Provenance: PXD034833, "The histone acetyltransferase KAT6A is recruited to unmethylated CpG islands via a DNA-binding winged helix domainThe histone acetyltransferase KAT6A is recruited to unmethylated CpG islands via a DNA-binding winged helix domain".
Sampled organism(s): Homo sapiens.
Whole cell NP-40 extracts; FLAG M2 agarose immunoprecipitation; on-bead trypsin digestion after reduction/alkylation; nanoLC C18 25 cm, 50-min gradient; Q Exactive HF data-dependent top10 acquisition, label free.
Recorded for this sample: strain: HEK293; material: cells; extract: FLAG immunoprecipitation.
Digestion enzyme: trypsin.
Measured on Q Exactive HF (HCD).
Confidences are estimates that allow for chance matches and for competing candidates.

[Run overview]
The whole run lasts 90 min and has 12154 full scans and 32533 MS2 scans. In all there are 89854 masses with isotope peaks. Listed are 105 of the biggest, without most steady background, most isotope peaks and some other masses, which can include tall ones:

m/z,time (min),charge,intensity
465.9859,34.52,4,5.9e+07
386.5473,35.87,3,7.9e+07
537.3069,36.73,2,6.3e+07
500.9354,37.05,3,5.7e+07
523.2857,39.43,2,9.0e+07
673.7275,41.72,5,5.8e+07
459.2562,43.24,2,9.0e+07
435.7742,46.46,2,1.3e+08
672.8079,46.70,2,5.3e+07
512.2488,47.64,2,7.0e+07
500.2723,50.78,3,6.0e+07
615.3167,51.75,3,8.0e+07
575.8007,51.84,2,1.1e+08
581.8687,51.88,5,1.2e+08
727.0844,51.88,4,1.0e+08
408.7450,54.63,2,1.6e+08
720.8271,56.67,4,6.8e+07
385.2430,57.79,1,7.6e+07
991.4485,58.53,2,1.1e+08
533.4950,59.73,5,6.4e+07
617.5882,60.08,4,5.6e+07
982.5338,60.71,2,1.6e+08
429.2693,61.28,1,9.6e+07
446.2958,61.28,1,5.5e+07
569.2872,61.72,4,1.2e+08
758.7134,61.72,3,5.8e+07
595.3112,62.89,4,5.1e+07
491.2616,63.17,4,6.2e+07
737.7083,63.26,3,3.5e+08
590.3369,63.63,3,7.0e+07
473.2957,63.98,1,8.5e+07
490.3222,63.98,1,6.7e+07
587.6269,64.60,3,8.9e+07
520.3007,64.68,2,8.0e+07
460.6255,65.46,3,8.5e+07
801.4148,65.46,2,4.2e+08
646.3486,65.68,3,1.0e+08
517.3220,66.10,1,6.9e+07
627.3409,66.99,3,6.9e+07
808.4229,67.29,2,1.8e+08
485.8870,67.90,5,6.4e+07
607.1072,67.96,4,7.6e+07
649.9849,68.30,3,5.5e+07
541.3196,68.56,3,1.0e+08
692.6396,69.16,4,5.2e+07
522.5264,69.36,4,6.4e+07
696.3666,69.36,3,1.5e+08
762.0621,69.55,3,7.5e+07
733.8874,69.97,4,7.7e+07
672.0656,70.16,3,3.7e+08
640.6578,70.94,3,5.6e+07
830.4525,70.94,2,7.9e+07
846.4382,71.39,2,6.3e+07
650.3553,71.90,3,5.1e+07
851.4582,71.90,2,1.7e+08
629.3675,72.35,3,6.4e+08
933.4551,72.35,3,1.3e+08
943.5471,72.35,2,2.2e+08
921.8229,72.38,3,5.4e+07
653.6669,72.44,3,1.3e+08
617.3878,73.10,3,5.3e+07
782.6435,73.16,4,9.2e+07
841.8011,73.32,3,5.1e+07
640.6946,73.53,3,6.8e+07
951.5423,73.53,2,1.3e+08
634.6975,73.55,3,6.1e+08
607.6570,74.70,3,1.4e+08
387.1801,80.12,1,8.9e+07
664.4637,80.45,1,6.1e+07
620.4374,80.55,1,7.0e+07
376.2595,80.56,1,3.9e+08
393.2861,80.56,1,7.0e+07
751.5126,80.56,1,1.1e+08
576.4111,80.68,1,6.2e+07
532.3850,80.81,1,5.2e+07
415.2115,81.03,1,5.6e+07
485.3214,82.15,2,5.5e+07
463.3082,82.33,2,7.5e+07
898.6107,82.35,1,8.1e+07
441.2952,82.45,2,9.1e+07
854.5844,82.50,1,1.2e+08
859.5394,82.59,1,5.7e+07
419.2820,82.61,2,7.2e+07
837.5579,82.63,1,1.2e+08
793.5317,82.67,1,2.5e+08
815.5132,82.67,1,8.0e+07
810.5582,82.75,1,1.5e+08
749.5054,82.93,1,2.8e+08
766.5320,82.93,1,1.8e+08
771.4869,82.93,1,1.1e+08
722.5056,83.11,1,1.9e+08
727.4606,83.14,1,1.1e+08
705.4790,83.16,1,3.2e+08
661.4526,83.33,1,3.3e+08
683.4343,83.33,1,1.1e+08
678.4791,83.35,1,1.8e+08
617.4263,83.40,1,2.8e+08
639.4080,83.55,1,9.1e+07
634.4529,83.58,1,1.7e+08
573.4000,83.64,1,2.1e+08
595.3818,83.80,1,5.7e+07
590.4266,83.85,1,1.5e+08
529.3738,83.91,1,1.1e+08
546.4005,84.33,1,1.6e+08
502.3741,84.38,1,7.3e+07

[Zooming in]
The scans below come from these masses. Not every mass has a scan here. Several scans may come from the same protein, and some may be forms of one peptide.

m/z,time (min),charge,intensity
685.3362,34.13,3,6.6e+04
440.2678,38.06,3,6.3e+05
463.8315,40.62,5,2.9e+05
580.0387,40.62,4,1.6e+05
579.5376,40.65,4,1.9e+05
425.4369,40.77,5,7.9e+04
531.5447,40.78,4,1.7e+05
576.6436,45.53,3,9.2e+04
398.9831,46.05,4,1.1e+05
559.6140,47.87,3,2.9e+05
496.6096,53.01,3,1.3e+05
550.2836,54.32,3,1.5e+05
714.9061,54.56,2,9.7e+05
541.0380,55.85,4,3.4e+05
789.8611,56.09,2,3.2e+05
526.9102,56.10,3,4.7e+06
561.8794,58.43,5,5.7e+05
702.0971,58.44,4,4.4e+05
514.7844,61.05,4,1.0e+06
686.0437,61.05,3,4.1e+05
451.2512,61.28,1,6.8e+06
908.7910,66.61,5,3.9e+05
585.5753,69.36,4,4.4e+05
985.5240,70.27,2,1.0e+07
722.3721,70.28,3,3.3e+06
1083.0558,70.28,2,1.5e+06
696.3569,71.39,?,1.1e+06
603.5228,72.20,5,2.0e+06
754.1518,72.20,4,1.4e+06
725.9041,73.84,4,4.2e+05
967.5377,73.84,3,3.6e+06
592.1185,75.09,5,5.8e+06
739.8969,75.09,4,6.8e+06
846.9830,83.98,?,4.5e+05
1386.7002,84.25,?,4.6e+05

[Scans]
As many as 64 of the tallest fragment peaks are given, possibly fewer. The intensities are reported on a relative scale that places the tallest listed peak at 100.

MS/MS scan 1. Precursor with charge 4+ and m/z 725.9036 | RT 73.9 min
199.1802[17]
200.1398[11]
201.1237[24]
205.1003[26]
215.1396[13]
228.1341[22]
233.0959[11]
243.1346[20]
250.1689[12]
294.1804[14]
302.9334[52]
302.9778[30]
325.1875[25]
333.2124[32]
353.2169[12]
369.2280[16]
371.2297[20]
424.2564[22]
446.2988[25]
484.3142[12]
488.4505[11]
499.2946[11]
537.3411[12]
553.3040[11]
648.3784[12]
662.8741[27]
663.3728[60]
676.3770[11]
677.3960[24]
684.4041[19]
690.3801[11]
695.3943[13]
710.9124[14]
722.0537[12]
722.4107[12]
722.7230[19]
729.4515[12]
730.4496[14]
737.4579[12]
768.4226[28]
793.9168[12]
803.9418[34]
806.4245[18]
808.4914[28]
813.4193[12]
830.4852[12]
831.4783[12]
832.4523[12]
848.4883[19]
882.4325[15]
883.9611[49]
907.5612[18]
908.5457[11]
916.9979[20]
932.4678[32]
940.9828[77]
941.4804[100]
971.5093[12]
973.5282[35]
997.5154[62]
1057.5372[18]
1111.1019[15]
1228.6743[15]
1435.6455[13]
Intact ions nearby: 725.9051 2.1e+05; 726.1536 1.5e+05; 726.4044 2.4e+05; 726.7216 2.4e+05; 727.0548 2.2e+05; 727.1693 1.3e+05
Ion assignments:
m/z 333.2124: y(3)+
m/z 446.2988: y(4)+
m/z 710.9124: y(13)++
m/z 768.4226: y(14)++
m/z 803.9418: y(15)++
m/z 883.9611: y(16)++
m/z 940.9828: y(17)++
m/z 997.5154: y(18)++
m/z 722.0537: y(20)+++
m/z 201.1237: b(2)+
m/z 371.2297: b(4)+
m/z 484.3142: b(5)+
m/z 737.4579: b(8)+
m/z 808.4914: b(9)+
m/z 907.5612: b(10)+
m/z 215.1396: y(4)-NH3++
m/z 932.4678: y(17)-NH3++
m/z 353.2169: b(4)-H2O+
m/z 228.1341: int(VGA)
m/z 325.1875: int(PVGA)
m/z 424.2564: int(PVGAV)
m/z 537.3411: int(PVGAVI)
m/z 941.4804: y(17)++ M+1
First choice: ISLGLPVGAVINC[Carbamidomethyl]ADNTGAKNLYIISVK (very strong, 99%)

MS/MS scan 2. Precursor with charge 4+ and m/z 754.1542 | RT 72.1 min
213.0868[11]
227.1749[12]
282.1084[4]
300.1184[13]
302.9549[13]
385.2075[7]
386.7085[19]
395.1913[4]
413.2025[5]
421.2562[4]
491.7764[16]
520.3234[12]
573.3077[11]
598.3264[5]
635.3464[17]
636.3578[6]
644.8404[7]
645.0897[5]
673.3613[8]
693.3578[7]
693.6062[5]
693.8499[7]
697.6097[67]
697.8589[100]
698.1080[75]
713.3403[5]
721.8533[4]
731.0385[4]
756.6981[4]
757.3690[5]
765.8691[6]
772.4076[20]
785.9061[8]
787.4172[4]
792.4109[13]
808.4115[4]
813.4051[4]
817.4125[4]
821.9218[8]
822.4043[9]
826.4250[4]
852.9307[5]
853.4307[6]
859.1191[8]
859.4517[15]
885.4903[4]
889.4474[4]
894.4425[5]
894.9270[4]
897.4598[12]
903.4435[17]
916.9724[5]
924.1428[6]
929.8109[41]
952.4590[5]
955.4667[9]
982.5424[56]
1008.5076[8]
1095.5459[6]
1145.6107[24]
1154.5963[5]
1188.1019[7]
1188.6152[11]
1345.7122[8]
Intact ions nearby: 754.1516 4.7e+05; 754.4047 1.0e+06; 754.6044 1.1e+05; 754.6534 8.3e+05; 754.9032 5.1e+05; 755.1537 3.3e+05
Ion assignments:
m/z 421.2562: y(3)+
m/z 520.3234: y(4)+
m/z 635.3464: y(5)+
m/z 772.4076: y(6)+
m/z 386.7085: y(6)++
m/z 885.4903: y(7)+
m/z 982.5424: y(8)+
m/z 491.7764: y(8)++
m/z 1145.6107: y(9)+
m/z 573.3077: y(9)++
m/z 1345.7122: y(11)+
m/z 673.3613: y(11)++
m/z 817.4125: y(13)++
m/z 852.9307: y(14)++
m/z 916.9724: y(15)++
m/z 1095.5459: y(18)++
m/z 1188.1019: y(20)++
m/z 792.4109: y(20)+++
m/z 859.1191: y(22)+++
m/z 897.4598: y(23)+++
m/z 929.8109: y(24)+++
m/z 697.6097: y(24)++++
m/z 227.1749: b(2)+
m/z 808.4115: y(13)-H2O++
m/z 826.4250: b(15)-NH3++
m/z 282.1084: int(PDS-H2O)
m/z 300.1184: int(PDS)
m/z 413.2025: int(IPDS)
m/z 697.8589: y(24)++++ M+1
m/z 698.1080: y(24)++++ M+2
m/z 853.4307: y(14)++ M+1
m/z 859.4517: y(22)+++ M+1
First choice: LIPDSIGKDIEKAC[Carbamidomethyl]QSIYPLHDVFVR (very strong, 99%)

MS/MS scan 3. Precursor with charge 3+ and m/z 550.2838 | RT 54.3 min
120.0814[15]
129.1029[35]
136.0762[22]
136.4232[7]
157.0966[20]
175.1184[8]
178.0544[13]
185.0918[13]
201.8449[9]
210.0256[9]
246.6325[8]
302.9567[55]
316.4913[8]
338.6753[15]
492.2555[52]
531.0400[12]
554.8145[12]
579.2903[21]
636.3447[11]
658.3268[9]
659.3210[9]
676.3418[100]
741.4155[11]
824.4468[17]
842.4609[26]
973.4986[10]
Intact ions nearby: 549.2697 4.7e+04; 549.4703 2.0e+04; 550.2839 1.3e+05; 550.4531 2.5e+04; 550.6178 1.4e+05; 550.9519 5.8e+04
Ion assignments:
m/z 175.1184: y(1)+
m/z 492.2555: y(4)+
m/z 246.6325: y(4)++
m/z 579.2903: y(5)+
m/z 676.3418: y(6)+
m/z 338.6753: y(6)++
m/z 741.4155: b(6)+
m/z 842.4609: b(7)+
m/z 973.4986: b(8)+
m/z 658.3268: y(6)-H2O+
m/z 659.3210: y(6)-NH3+
m/z 824.4468: b(7)-H2O+
m/z 157.0966: int(PS-CO)
m/z 185.0918: int(PS)
m/z 136.0762: imm. Y
First choice: KLQLEETMPSPYGR (strong, 90%)

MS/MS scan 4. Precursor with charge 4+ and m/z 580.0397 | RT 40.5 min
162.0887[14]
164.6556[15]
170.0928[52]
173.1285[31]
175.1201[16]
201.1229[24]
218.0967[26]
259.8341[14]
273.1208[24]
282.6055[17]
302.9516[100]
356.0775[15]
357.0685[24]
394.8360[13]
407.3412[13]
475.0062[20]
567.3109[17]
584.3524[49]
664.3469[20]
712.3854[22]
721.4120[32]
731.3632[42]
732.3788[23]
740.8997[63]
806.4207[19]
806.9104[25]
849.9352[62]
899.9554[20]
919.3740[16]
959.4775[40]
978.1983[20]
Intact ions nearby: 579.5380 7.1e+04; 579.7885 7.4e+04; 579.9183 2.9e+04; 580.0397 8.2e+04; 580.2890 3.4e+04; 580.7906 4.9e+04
Ion assignments:
m/z 175.1201: y(1)+
m/z 584.3524: y(5)+
m/z 721.4120: y(6)+
m/z 712.3854: y(12)++
m/z 740.8997: y(13)++
m/z 806.4207: y(14)++
m/z 849.9352: y(15)++
m/z 218.0967: a(2)+
m/z 273.1208: int(SGQ)
First choice: NMSGQVSMGPAFIHHHPPKSR at M+2 (strong, 90%)

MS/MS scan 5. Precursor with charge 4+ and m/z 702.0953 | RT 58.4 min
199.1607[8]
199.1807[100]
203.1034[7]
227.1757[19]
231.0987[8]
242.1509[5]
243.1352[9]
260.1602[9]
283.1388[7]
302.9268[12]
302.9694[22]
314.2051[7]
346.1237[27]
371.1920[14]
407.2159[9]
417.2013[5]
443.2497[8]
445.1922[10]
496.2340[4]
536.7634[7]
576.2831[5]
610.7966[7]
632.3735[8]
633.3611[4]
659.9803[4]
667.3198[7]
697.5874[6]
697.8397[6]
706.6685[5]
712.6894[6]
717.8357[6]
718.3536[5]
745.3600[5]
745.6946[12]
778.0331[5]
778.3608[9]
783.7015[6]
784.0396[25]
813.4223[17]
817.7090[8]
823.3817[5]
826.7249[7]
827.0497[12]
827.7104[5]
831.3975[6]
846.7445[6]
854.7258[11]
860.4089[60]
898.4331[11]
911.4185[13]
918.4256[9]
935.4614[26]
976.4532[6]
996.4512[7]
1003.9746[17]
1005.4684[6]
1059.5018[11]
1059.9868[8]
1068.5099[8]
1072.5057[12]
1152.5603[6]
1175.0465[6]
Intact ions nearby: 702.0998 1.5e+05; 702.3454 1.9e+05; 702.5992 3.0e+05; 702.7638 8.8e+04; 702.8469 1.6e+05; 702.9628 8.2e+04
Ion assignments:
m/z 632.3735: y(5)+
m/z 935.4614: y(8)+
m/z 1072.5057: y(9)+
m/z 536.7634: y(9)++
m/z 667.3198: y(11)++
m/z 717.8357: y(12)++
m/z 911.4185: y(15)++
m/z 1003.9746: y(17)++
m/z 745.3600: y(19)+++
m/z 1175.0465: y(20)++
m/z 783.7015: y(20)+++
m/z 826.7249: y(21)+++
m/z 860.4089: y(22)+++
m/z 227.1757: b(2)+
m/z 918.4256: y(8)-NH3+
m/z 1059.5018: y(18)-NH3++
m/z 199.1807: a(2)+
m/z 697.5874: precursor-H2O++++
m/z 697.8397: precursor-NH3++++
m/z 203.1034: int(TE-CO)
m/z 231.0987: int(TE)
m/z 346.1237: int(TED)
m/z 445.1922: int(TEDV)
m/z 745.6946: y(19)+++ M+1
First choice: LITEDVQGKNC[Carbamidomethyl]LTNFHGMDLTRDK (strong, 90%)

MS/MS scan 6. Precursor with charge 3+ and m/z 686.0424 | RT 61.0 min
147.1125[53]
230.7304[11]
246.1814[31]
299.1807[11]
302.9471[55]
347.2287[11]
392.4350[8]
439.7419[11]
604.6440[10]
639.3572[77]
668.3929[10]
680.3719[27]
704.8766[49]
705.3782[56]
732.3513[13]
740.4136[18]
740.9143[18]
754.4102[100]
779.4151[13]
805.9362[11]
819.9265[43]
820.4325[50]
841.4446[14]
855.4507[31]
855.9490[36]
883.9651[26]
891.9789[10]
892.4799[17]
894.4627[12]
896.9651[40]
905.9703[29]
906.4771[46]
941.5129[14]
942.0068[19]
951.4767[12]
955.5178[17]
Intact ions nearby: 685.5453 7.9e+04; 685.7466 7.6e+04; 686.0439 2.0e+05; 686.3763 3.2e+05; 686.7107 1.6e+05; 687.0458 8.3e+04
Ion assignments:
m/z 147.1125: y(1)+
m/z 246.1814: y(2)+
m/z 347.2287: y(3)+
m/z 779.4151: y(7)+
m/z 299.1807: b(5)++
m/z 639.3572: b(13)++
m/z 704.8766: b(14)++
m/z 754.4102: b(15)++
m/z 819.9265: b(16)++
m/z 855.4507: b(17)++
m/z 905.9703: b(18)++
m/z 896.9651: b(18)-H2O++
m/z 680.3719: precursor-NH3+++
m/z 705.3782: b(14)++ M+1
m/z 820.4325: b(16)++ M+1
m/z 855.9490: b(17)++ M+1
m/z 906.4771: b(18)++ M+1
First choice: GRLNRLPAAGVGDMVMATVK (strong, 90%)

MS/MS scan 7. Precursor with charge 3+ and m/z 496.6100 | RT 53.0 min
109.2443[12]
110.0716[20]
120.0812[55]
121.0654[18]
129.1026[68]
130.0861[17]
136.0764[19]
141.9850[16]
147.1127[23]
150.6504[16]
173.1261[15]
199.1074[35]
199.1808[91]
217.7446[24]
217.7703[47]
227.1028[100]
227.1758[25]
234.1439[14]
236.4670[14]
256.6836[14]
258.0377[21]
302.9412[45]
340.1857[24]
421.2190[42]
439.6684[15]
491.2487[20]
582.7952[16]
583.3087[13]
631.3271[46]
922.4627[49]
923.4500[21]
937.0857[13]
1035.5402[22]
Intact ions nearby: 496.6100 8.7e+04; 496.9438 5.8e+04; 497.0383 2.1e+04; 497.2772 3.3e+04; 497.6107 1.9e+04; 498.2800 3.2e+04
Ion assignments:
m/z 147.1127: y(1)+
m/z 234.1439: y(2)+
m/z 491.2487: y(5)+
m/z 922.4627: y(9)+
m/z 1035.5402: y(10)+
m/z 582.7952: y(11)++
m/z 631.3271: y(12)++
m/z 421.2190: y(12)+++
m/z 227.1758: b(2)+
m/z 129.1026: y(1)-H2O+
m/z 130.0861: y(1)-NH3+
m/z 583.3087: b(11)-H2O++
m/z 199.1808: a(2)+
m/z 340.1857: int(IPE)
First choice: IIPEITAMKADASK (very strong, 99%)

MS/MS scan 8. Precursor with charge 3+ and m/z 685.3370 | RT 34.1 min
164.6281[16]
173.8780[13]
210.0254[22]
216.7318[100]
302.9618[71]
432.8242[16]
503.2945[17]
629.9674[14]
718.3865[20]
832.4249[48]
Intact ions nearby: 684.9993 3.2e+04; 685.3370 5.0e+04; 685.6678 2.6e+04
Ion assignments:
m/z 503.2945: y(4)+
m/z 718.3865: y(6)+
m/z 832.4249: y(7)+
First choice: SSGPRTSSTSSSVNSQTLNR at M+1 (weak, 60%)

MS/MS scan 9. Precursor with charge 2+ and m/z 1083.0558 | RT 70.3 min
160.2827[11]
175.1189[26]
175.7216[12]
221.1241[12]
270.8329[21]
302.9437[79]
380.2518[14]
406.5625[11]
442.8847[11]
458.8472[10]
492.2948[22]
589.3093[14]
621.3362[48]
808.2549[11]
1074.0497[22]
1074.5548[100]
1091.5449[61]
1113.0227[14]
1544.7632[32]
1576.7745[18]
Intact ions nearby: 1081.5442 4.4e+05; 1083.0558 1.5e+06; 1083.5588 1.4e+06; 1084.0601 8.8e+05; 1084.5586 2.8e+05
Ion assignments:
m/z 175.1189: y(1)+
m/z 492.2948: y(4)+
m/z 621.3362: y(5)+
m/z 1091.5449: y(9)+
m/z 1576.7745: y(14)+
m/z 589.3093: b(5)+
m/z 1074.5548: b(10)+
m/z 1544.7632: b(14)+
m/z 1074.0497: precursor-H2O++
First choice: GRVFEVSLADLQNDEVAFR (strong, 90%)

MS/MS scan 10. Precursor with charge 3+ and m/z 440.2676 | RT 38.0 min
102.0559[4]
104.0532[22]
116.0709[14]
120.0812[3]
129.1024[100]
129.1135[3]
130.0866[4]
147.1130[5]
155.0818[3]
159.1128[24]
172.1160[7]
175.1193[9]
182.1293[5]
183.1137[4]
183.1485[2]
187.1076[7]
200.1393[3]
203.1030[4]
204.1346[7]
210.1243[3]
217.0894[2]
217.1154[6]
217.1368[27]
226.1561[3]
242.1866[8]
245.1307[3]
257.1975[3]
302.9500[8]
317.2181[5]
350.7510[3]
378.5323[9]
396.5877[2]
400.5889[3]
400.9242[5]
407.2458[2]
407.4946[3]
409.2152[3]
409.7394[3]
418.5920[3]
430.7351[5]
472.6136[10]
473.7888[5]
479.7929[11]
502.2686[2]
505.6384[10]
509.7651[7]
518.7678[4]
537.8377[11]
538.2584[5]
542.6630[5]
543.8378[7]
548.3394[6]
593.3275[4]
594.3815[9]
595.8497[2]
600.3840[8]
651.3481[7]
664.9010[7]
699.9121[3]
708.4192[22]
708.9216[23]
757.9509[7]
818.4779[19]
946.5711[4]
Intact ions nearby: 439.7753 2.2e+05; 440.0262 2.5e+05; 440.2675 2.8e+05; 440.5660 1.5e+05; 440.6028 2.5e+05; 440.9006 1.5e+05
Ion assignments:
m/z 147.1130: y(1)+
m/z 204.1346: y(2)+
m/z 317.2181: y(3)+
m/z 159.1128: y(3)++
m/z 593.3275: y(5)+
m/z 818.4779: y(7)+
m/z 409.7394: y(7)++
m/z 946.5711: y(8)+
m/z 473.7888: y(8)++
m/z 537.8377: y(9)++
m/z 594.3815: y(10)++
m/z 396.5877: y(10)+++
m/z 245.1307: b(2)+
m/z 129.1024: y(1)-H2O+
m/z 130.0866: y(1)-NH3+
m/z 187.1076: y(2)-NH3+
m/z 217.1368: a(2)+
m/z 502.2686: int(PKFE)
m/z 102.0559: imm. E
m/z 104.0532: imm. M
m/z 120.0812: imm. F
First choice: MLKKPKFELGK (very strong, 99%)

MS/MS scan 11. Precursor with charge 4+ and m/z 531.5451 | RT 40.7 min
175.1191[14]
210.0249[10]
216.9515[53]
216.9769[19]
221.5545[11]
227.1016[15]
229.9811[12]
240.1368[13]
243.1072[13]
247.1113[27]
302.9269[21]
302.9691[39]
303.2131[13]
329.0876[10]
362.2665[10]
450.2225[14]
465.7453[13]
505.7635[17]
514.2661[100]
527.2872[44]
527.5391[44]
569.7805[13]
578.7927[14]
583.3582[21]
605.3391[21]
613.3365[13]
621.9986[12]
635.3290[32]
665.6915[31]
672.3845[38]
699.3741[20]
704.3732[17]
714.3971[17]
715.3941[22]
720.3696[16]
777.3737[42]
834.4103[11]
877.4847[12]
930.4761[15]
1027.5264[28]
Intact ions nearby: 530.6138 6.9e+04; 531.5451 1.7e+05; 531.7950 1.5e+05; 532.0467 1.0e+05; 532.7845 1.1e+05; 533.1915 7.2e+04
Ion assignments:
m/z 930.4761: y(8)+
m/z 465.7453: y(8)++
m/z 1027.5264: y(9)+
m/z 514.2661: y(9)++
m/z 578.7927: y(10)++
m/z 635.3290: y(11)++
m/z 699.3741: y(12)++
m/z 665.6915: y(17)+++
m/z 613.3365: b(5)+
m/z 569.7805: y(10)-H2O++
m/z 527.2872: precursor-NH3++++
m/z 527.5391: precursor-NH3++++ M+1
First choice: KNQIEIKLEPPQRNNSSK (strong, 90%)

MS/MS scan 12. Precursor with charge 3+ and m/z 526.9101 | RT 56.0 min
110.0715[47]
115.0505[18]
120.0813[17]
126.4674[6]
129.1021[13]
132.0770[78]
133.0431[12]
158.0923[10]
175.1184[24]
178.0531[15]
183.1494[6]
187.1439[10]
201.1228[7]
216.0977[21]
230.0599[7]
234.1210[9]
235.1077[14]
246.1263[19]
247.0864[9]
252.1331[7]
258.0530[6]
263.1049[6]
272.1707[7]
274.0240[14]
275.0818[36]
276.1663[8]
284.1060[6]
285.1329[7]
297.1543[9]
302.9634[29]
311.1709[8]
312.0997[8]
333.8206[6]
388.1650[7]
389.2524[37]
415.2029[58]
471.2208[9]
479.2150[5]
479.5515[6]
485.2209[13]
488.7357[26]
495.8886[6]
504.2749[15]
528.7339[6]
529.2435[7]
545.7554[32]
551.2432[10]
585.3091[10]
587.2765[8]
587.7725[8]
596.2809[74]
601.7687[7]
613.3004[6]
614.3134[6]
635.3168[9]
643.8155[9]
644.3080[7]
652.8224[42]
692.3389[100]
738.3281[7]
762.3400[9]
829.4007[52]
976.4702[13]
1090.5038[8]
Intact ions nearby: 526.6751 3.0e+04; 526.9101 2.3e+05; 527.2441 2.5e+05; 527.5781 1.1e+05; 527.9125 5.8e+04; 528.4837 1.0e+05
Ion assignments:
m/z 175.1184: y(1)+
m/z 276.1663: y(2)+
m/z 389.2524: y(3)+
m/z 504.2749: y(4)+
m/z 635.3168: y(5)+
m/z 692.3389: y(6)+
m/z 829.4007: y(7)+
m/z 415.2029: y(7)++
m/z 976.4702: y(8)+
m/z 488.7357: y(8)++
m/z 1090.5038: y(9)+
m/z 545.7554: y(9)++
m/z 596.2809: y(10)++
m/z 652.8224: y(11)++
m/z 275.0818: b(2)+
m/z 388.1650: b(3)+
m/z 158.0923: y(1)-NH3+
m/z 587.2765: y(10)-H2O++
m/z 587.7725: y(10)-NH3++
m/z 643.8155: y(11)-H2O++
m/z 644.3080: y(11)-NH3++
m/z 258.0530: b(2)-NH3+
m/z 247.0864: a(2)+
m/z 216.0977: int(TN)
m/z 285.1329: int(FH)
m/z 110.0715: imm. H
m/z 120.0813: imm. F
m/z 133.0431: imm. C(cam)
First choice: NC[Carbamidomethyl]LTNFHGMDLTR (very strong, 99%)

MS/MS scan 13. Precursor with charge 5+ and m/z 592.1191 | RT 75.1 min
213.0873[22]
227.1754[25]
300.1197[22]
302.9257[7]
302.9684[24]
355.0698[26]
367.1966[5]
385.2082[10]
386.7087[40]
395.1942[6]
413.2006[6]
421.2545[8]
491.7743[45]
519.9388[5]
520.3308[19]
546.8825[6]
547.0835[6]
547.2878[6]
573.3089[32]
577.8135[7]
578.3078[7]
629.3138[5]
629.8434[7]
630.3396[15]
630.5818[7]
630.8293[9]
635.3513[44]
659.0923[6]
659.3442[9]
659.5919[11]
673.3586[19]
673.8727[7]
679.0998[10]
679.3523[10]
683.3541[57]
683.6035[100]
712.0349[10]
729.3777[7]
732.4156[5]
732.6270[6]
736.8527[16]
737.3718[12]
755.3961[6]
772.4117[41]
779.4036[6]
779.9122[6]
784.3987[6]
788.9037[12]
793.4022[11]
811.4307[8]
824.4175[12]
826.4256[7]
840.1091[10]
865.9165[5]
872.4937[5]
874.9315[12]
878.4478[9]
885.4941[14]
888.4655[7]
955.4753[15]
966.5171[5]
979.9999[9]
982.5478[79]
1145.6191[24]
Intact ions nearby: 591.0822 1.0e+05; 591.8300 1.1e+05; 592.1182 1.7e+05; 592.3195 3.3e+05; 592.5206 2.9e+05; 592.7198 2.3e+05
Relative to scan 2, this peptide measures about 57.03 Da lighter. The peaks in common include scan 2's y(6)+, y(6)++, y(7)+, y(8)+, y(8)++, y(9)+, y(9)++ and y(11)++. Shifted by that mass, divided by the ion's charge: scan 2's y(13)++ to 788.9037, y(14)++ to 824.4175, y(15)++ to 888.4655, y(22)+++ to 840.1091, y(23)+++ to 878.4478.
Ion assignments:
m/z 421.2545: y(3)+
m/z 520.3308: y(4)+
m/z 635.3513: y(5)+
m/z 772.4117: y(6)+
m/z 386.7087: y(6)++
m/z 885.4941: y(7)+
m/z 982.5478: y(8)+
m/z 491.7743: y(8)++
m/z 1145.6191: y(9)+
m/z 573.3089: y(9)++
m/z 629.8434: y(10)++
m/z 673.3586: y(11)++
m/z 788.9037: y(13)++
m/z 824.4175: y(14)++
m/z 888.4655: y(15)++
m/z 840.1091: y(22)+++
m/z 878.4478: y(23)+++
m/z 546.8825: y(24)^5
m/z 227.1754: b(2)+
m/z 213.0873: int(PD)
m/z 300.1197: int(PDS)
m/z 413.2006: int(IPDS)
m/z 547.0835: y(24)^5 M+1
m/z 547.2878: y(24)^5 M+2
First choice: LIPDSIGKDIEKACQSIYPLHDVFVR (very strong, 99%)

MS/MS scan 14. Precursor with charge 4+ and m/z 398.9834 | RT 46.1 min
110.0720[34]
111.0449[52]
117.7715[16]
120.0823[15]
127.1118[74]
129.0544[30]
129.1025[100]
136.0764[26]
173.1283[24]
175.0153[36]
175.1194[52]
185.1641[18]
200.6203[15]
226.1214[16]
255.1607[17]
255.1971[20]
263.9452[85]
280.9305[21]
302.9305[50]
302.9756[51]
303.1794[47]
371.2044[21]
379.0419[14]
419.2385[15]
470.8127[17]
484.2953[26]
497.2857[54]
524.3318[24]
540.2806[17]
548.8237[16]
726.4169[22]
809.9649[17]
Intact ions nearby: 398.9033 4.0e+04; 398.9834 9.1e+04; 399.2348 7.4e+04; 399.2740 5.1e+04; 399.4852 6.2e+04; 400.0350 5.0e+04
Ion assignments:
m/z 175.1194: y(1)+
m/z 303.1794: y(2)+
m/z 200.6203: y(3)++
m/z 497.2857: y(4)+
m/z 371.2044: b(3)+
m/z 484.2953: b(4)+
m/z 726.4169: b(6)+
m/z 548.8237: b(9)++
m/z 226.1214: b(2)-NH3+
First choice: KNQIEIKLEPPQR (very strong, 99%)

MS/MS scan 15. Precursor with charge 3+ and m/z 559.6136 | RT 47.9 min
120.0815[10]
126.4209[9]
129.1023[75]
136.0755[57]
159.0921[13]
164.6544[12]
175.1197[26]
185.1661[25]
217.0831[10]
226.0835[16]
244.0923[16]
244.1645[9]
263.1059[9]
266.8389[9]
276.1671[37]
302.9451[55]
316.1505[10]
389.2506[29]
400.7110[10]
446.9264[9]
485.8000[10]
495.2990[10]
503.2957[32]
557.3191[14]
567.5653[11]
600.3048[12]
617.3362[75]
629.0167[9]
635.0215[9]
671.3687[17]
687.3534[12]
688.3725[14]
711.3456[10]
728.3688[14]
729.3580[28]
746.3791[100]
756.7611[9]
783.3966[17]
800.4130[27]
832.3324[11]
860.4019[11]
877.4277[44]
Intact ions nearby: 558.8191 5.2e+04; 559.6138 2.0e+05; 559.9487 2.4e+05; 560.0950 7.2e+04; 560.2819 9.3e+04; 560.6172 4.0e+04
Ion assignments:
m/z 175.1197: y(1)+
m/z 276.1671: y(2)+
m/z 389.2506: y(3)+
m/z 503.2957: y(4)+
m/z 617.3362: y(5)+
m/z 746.3791: y(6)+
m/z 877.4277: y(7)+
m/z 671.3687: b(6)+
m/z 800.4130: b(7)+
m/z 400.7110: b(7)++
m/z 600.3048: y(5)-NH3+
m/z 728.3688: y(6)-H2O+
m/z 729.3580: y(6)-NH3+
m/z 860.4019: y(7)-NH3+
m/z 783.3966: b(7)-NH3+
m/z 217.0831: int(SE)
m/z 226.0835: int(NE-H2O)
m/z 244.0923: int(NE)
m/z 316.1505: int(SEV)
First choice: LKSEVNEMENNLTR (very strong, 98%)

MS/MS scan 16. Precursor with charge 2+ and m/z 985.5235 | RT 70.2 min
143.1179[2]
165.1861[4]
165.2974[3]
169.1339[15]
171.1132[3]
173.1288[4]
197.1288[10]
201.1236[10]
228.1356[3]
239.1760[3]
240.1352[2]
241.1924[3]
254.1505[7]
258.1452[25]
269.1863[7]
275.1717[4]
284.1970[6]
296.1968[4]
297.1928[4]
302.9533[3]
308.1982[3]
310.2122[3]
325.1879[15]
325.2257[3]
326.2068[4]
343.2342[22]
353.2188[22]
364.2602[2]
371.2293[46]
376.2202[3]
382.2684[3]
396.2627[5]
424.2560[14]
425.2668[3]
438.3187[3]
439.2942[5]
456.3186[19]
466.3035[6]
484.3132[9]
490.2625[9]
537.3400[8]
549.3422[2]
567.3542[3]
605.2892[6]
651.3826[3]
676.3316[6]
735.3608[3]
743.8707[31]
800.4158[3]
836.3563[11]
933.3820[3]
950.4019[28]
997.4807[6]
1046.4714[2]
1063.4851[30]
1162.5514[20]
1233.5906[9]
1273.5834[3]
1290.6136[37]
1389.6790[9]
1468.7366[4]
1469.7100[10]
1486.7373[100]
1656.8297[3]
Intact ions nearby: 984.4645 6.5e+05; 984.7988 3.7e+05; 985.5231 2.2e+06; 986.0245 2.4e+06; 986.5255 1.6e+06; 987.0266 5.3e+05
Against scan 1, the neutral mass is about 930.55 Da lighter. Recurring here: that scan's b(2)+, b(4)+ and b(5)+.
Ion assignments:
m/z 275.1717: y(3)+
m/z 376.2202: y(4)+
m/z 490.2625: y(5)+
m/z 605.2892: y(6)+
m/z 676.3316: y(7)+
m/z 836.3563: y(8)+
m/z 950.4019: y(9)+
m/z 1063.4851: y(10)+
m/z 1162.5514: y(11)+
m/z 1233.5906: y(12)+
m/z 1290.6136: y(13)+
m/z 1389.6790: y(14)+
m/z 1486.7373: y(15)+
m/z 743.8707: y(15)++
m/z 800.4158: y(16)++
m/z 1656.8297: y(17)+
m/z 201.1236: b(2)+
m/z 371.2293: b(4)+
m/z 484.3132: b(5)+
m/z 258.1452: y(3)-NH3+
m/z 933.3820: y(9)-NH3+
m/z 1273.5834: y(13)-NH3+
m/z 1469.7100: y(15)-NH3+
m/z 735.3608: y(15)-NH3++
m/z 296.1968: b(3)-H2O+
m/z 353.2188: b(4)-H2O+
m/z 466.3035: b(5)-H2O+
m/z 173.1288: a(2)+
m/z 343.2342: a(4)+
m/z 456.3186: a(5)+
m/z 143.1179: int(LG-CO)
m/z 169.1339: int(PV-CO)
m/z 171.1132: int(LG)
m/z 197.1288: int(PV)
m/z 228.1356: int(IN)
m/z 254.1505: int(PVG)
m/z 284.1970: int(LGL)
m/z 310.2122: int(LPV)
m/z 325.1879: int(PVGA)
m/z 424.2560: int(PVGAV)
m/z 537.3400: int(PVGAVI)
First choice: ISLGLPVGAVINC[Carbamidomethyl]ADNTGAK (very strong, 99%)

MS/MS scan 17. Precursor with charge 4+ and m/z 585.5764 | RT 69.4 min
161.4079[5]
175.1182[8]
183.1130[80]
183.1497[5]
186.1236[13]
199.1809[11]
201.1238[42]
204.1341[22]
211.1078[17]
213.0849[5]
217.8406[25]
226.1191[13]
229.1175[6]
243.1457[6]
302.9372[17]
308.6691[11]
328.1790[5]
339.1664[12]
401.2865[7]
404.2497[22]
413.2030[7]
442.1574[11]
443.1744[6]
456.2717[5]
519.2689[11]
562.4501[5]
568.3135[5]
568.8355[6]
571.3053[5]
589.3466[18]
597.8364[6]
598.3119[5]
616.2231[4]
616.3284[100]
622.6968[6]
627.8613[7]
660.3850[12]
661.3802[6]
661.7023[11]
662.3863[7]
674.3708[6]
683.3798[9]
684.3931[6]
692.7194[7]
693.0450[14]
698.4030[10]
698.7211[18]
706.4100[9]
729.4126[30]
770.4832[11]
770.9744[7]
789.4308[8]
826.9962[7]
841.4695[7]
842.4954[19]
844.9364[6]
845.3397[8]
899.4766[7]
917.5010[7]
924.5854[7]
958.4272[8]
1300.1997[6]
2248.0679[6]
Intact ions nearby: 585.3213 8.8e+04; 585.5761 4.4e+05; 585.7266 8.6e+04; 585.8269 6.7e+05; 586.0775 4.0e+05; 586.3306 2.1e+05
Ion assignments:
m/z 204.1341: y(2)+
m/z 404.2497: y(4)+
m/z 616.3284: y(6)+
m/z 308.6691: y(6)++
m/z 729.4126: y(7)+
m/z 842.4954: y(8)+
m/z 706.4100: y(13)++
m/z 826.9962: y(15)++
m/z 661.7023: y(18)+++
m/z 229.1175: b(2)+
m/z 186.1236: y(2)-H2O+
m/z 598.3119: y(6)-H2O+
m/z 211.1078: b(2)-H2O+
m/z 339.1664: b(3)-H2O+
m/z 201.1238: a(2)+
m/z 213.0849: int(PD)
m/z 243.1457: int(NK)
m/z 413.2030: int(IPDS)
First choice: EVQTNDLKEVVNKLIPDSIGK (very strong, 99%)

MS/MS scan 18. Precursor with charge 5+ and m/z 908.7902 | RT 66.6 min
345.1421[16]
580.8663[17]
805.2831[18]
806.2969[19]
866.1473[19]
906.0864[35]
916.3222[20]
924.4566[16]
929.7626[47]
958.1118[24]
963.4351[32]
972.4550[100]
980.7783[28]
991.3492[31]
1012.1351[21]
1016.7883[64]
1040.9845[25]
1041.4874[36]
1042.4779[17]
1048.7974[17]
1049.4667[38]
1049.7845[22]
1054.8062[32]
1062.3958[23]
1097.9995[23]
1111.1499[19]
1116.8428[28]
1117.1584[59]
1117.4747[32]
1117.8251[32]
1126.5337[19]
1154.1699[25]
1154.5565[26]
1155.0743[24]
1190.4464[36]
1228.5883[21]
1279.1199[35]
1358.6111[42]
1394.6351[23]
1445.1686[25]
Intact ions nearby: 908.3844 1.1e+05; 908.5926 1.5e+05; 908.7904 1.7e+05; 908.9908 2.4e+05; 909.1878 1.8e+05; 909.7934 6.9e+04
Ion assignments:
m/z 972.4550: y(15)++
m/z 1040.9845: y(16)++
m/z 1097.9995: y(17)++
m/z 1154.5565: y(18)++
m/z 1358.6111: y(21)++
m/z 906.0864: y(21)+++
m/z 929.7626: y(22)+++
m/z 963.4351: y(23)+++
m/z 1016.7883: y(24)+++
m/z 1054.8062: y(25)+++
m/z 1116.8428: y(26)+++
m/z 345.1421: b(3)+
m/z 805.2831: b(7)+
m/z 991.3492: b(9)+
m/z 1062.3958: b(10)+
m/z 1190.4464: b(11)+
m/z 916.3222: b(8)-H2O+
m/z 1041.4874: y(16)++ M+1
First choice: TQDTEDDEGAQWNC[Carbamidomethyl]TAC[Carbamidomethyl]TFLNHPALIRC[Carbamidomethyl]EQC[Carbamidomethyl]EMPRHF at M+2 (strong, 85%)

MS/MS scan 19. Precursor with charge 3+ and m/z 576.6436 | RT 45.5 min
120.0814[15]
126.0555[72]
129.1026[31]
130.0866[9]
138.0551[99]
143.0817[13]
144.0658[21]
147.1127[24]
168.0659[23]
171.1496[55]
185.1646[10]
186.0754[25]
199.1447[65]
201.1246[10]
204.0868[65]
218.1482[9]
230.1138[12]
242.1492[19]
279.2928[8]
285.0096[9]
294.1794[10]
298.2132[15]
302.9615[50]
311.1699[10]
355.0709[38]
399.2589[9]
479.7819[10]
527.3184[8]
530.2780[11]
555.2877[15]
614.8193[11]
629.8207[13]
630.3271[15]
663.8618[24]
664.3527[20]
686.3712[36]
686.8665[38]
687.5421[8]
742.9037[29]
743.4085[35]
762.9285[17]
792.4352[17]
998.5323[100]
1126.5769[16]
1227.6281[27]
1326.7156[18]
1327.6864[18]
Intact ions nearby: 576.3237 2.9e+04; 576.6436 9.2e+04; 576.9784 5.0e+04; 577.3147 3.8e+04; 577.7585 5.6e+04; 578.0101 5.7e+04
Ion assignments:
m/z 147.1127: y(1)+
m/z 294.1794: y(2)+
m/z 998.5323: y(8)+
m/z 1126.5769: y(9)+
m/z 1227.6281: y(10)+
m/z 1326.7156: y(11)+
m/z 663.8618: y(11)++
m/z 199.1447: b(2)+
m/z 298.2132: b(3)+
m/z 399.2589: b(4)+
m/z 527.3184: b(5)+
m/z 129.1026: y(1)-H2O+
m/z 130.0866: y(1)-NH3+
m/z 555.2877: y(9)-NH3++
m/z 171.1496: a(2)+
m/z 138.0551: ox HexNAc fragment
m/z 144.0658: ox HexNAc fragment
m/z 168.0659: ox HexNAc-2H2O
m/z 186.0754: ox HexNAc-H2O
m/z 204.0868: ox HexNAc
m/z 762.9285: Y0++
m/z 201.1246: int(VT)
m/z 230.1138: int(TQ)
m/z 120.0814: imm. F
First choice: VVVTQPNTKYTFK with O-linked sugar of composition HexNAc1 (+203.079 Da) (unlocalised) (strong, 90%)

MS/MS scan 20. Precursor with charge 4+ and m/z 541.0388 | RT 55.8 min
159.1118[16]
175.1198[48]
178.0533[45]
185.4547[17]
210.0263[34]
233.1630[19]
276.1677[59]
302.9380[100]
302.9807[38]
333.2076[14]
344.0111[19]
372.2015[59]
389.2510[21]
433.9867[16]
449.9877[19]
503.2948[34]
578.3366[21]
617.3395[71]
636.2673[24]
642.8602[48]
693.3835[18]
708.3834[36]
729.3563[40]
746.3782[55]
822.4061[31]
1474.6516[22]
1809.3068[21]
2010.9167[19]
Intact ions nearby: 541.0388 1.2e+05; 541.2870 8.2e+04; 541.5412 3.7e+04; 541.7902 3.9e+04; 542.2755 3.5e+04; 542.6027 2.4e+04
Against scan 15, this peptide measures about 484.31 Da heavier. Shared peaks include that scan's y(1)+, y(2)+, y(3)+, y(4)+, y(5)+ and y(6)+. Shifted by that mass, divided by the ion's charge: scan 15's b(7)++ to 642.8602 (b(11)++ here).
Ion assignments:
m/z 175.1198: y(1)+
m/z 276.1677: y(2)+
m/z 389.2510: y(3)+
m/z 503.2948: y(4)+
m/z 617.3395: y(5)+
m/z 746.3782: y(6)+
m/z 578.3366: b(10)++
m/z 642.8602: b(11)++
m/z 708.3834: b(12)++
m/z 729.3563: y(6)-NH3+
First choice: KLDKLKSEVNEMENNLTR (strong, 90%)

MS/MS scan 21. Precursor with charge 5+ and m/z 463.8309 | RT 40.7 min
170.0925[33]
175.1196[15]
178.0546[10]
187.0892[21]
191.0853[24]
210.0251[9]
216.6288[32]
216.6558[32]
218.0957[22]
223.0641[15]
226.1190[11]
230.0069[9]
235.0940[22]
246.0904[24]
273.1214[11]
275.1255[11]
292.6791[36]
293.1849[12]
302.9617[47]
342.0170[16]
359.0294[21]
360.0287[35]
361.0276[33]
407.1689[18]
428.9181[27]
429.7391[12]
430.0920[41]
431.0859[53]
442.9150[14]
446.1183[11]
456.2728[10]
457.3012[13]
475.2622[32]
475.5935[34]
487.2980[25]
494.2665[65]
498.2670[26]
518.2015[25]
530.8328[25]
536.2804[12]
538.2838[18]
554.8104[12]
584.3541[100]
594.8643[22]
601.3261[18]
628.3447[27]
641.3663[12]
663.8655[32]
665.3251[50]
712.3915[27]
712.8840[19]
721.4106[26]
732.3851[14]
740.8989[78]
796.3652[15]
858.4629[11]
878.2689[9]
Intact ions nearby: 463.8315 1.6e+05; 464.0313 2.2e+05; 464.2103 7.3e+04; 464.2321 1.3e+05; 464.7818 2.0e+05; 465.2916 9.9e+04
Ion assignments:
m/z 175.1196: y(1)+
m/z 487.2980: y(4)+
m/z 584.3541: y(5)+
m/z 292.6791: y(5)++
m/z 721.4106: y(6)+
m/z 858.4629: y(7)+
m/z 429.7391: y(7)++
m/z 498.2670: y(8)++
m/z 554.8104: y(9)++
m/z 628.3447: y(10)++
m/z 663.8655: y(11)++
m/z 442.9150: y(11)+++
m/z 712.3915: y(12)++
m/z 475.2622: y(12)+++
m/z 740.8989: y(13)++
m/z 494.2665: y(13)+++
m/z 246.0904: b(2)+
m/z 518.2015: b(5)+
m/z 732.3851: y(13)-NH3++
m/z 218.0957: a(2)+
m/z 226.1190: int(GPA)
m/z 273.1214: int(SGQ)
m/z 275.1255: int(HH)
m/z 475.5935: y(12)+++ M+1
First choice: NMSGQVSMGPAFIHHHPPKSR (very strong, 99%)

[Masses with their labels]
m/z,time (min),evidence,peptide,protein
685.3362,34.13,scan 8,SSGPRTSSTSSSVNSQTLNR at M+1 (uncertain),"TAB2, if the peptide is right"
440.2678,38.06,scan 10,MLKKPKFELGK,RPS3A
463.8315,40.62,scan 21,NMSGQVSMGPAFIHHHPPKSR,TAB2
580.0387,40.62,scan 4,NMSGQVSMGPAFIHHHPPKSR at M+2,TAB2
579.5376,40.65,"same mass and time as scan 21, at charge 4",NMSGQVSMGPAFIHHHPPKSR,TAB2
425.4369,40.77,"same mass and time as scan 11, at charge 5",KNQIEIKLEPPQRNNSSK,TAB2
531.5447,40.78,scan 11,KNQIEIKLEPPQRNNSSK,TAB2
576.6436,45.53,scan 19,VVVTQPNTKYTFK + O-linked sugar of composition HexNAc1 (+203.079 Da) (site open),TAB2
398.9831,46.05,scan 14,KNQIEIKLEPPQR,TAB2
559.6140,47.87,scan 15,LKSEVNEMENNLTR,TAB2
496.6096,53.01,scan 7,IIPEITAMKADASK,TOP2B
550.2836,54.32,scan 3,KLQLEETMPSPYGR,TOP2B
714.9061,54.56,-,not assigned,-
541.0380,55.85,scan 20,KLDKLKSEVNEMENNLTR,TAB2
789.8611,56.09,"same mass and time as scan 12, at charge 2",NC[Carbamidomethyl]LTNFHGMDLTR,RPS3A
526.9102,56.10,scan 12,NC[Carbamidomethyl]LTNFHGMDLTR,RPS3A
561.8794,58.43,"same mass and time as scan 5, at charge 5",LITEDVQGKNC[Carbamidomethyl]LTNFHGMDLTRDK,RPS3A
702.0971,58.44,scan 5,LITEDVQGKNC[Carbamidomethyl]LTNFHGMDLTRDK,RPS3A
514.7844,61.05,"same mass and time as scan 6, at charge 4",GRLNRLPAAGVGDMVMATVK,RPL23
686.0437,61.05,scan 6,GRLNRLPAAGVGDMVMATVK,RPL23
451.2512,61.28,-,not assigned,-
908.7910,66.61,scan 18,TQDTEDDEGAQWNC[Carbamidomethyl]TAC[Carbamidomethyl]TFLNHPALIRC[Carbamidomethyl]EQC[Carbamidomethyl]EMPRHF at M+2,TAB2
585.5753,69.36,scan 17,EVQTNDLKEVVNKLIPDSIGK,RPS3A
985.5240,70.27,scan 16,ISLGLPVGAVINC[Carbamidomethyl]ADNTGAK,RPL23
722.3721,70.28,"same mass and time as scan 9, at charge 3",GRVFEVSLADLQNDEVAFR,RPS3A
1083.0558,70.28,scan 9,GRVFEVSLADLQNDEVAFR,RPS3A
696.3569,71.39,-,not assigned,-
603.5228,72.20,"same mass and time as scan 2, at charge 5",LIPDSIGKDIEKAC[Carbamidomethyl]QSIYPLHDVFVR,RPS3A
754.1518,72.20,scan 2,LIPDSIGKDIEKAC[Carbamidomethyl]QSIYPLHDVFVR,RPS3A
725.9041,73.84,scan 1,ISLGLPVGAVINC[Carbamidomethyl]ADNTGAKNLYIISVK,RPL23
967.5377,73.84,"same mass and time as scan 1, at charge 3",ISLGLPVGAVINC[Carbamidomethyl]ADNTGAKNLYIISVK,RPL23
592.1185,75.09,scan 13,LIPDSIGKDIEKACQSIYPLHDVFVR,RPS3A
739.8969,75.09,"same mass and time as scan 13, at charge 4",LIPDSIGKDIEKACQSIYPLHDVFVR,RPS3A
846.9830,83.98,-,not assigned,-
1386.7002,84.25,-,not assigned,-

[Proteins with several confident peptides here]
- Scans 1, 6 and 16: 3 peptides of Large ribosomal subunit protein uL14 (RPL23, P62829). These scans cover residues 16-43 and 47-66 of its 140 residues.
- Scans 2, 5, 9, 10, 12, 13 and 17: 6 peptides of Small ribosomal subunit protein eS1 (RPS3A, P61247). These scans cover residues 64-82, 86-109, 175-213 and 217-227 of its 264 residues.
- Scans 3 and 7: 2 peptides of DNA topoisomerase 2-beta (TOP2B, Q02880). These scans cover residues 1227-1240 and 1242-1255 of its 1626 residues.
- Scans 4, 11, 14, 15, 18, 19, 20 and 21: 7 peptides of TGF-beta-activated kinase 1 and MAP3K7-binding protein 2 (TAB2, Q9NYJ8). These scans cover residues 323-340, 421-441, 453-465, 557-574 and 657-693 of its 693 residues. Scan 8 may belong here too.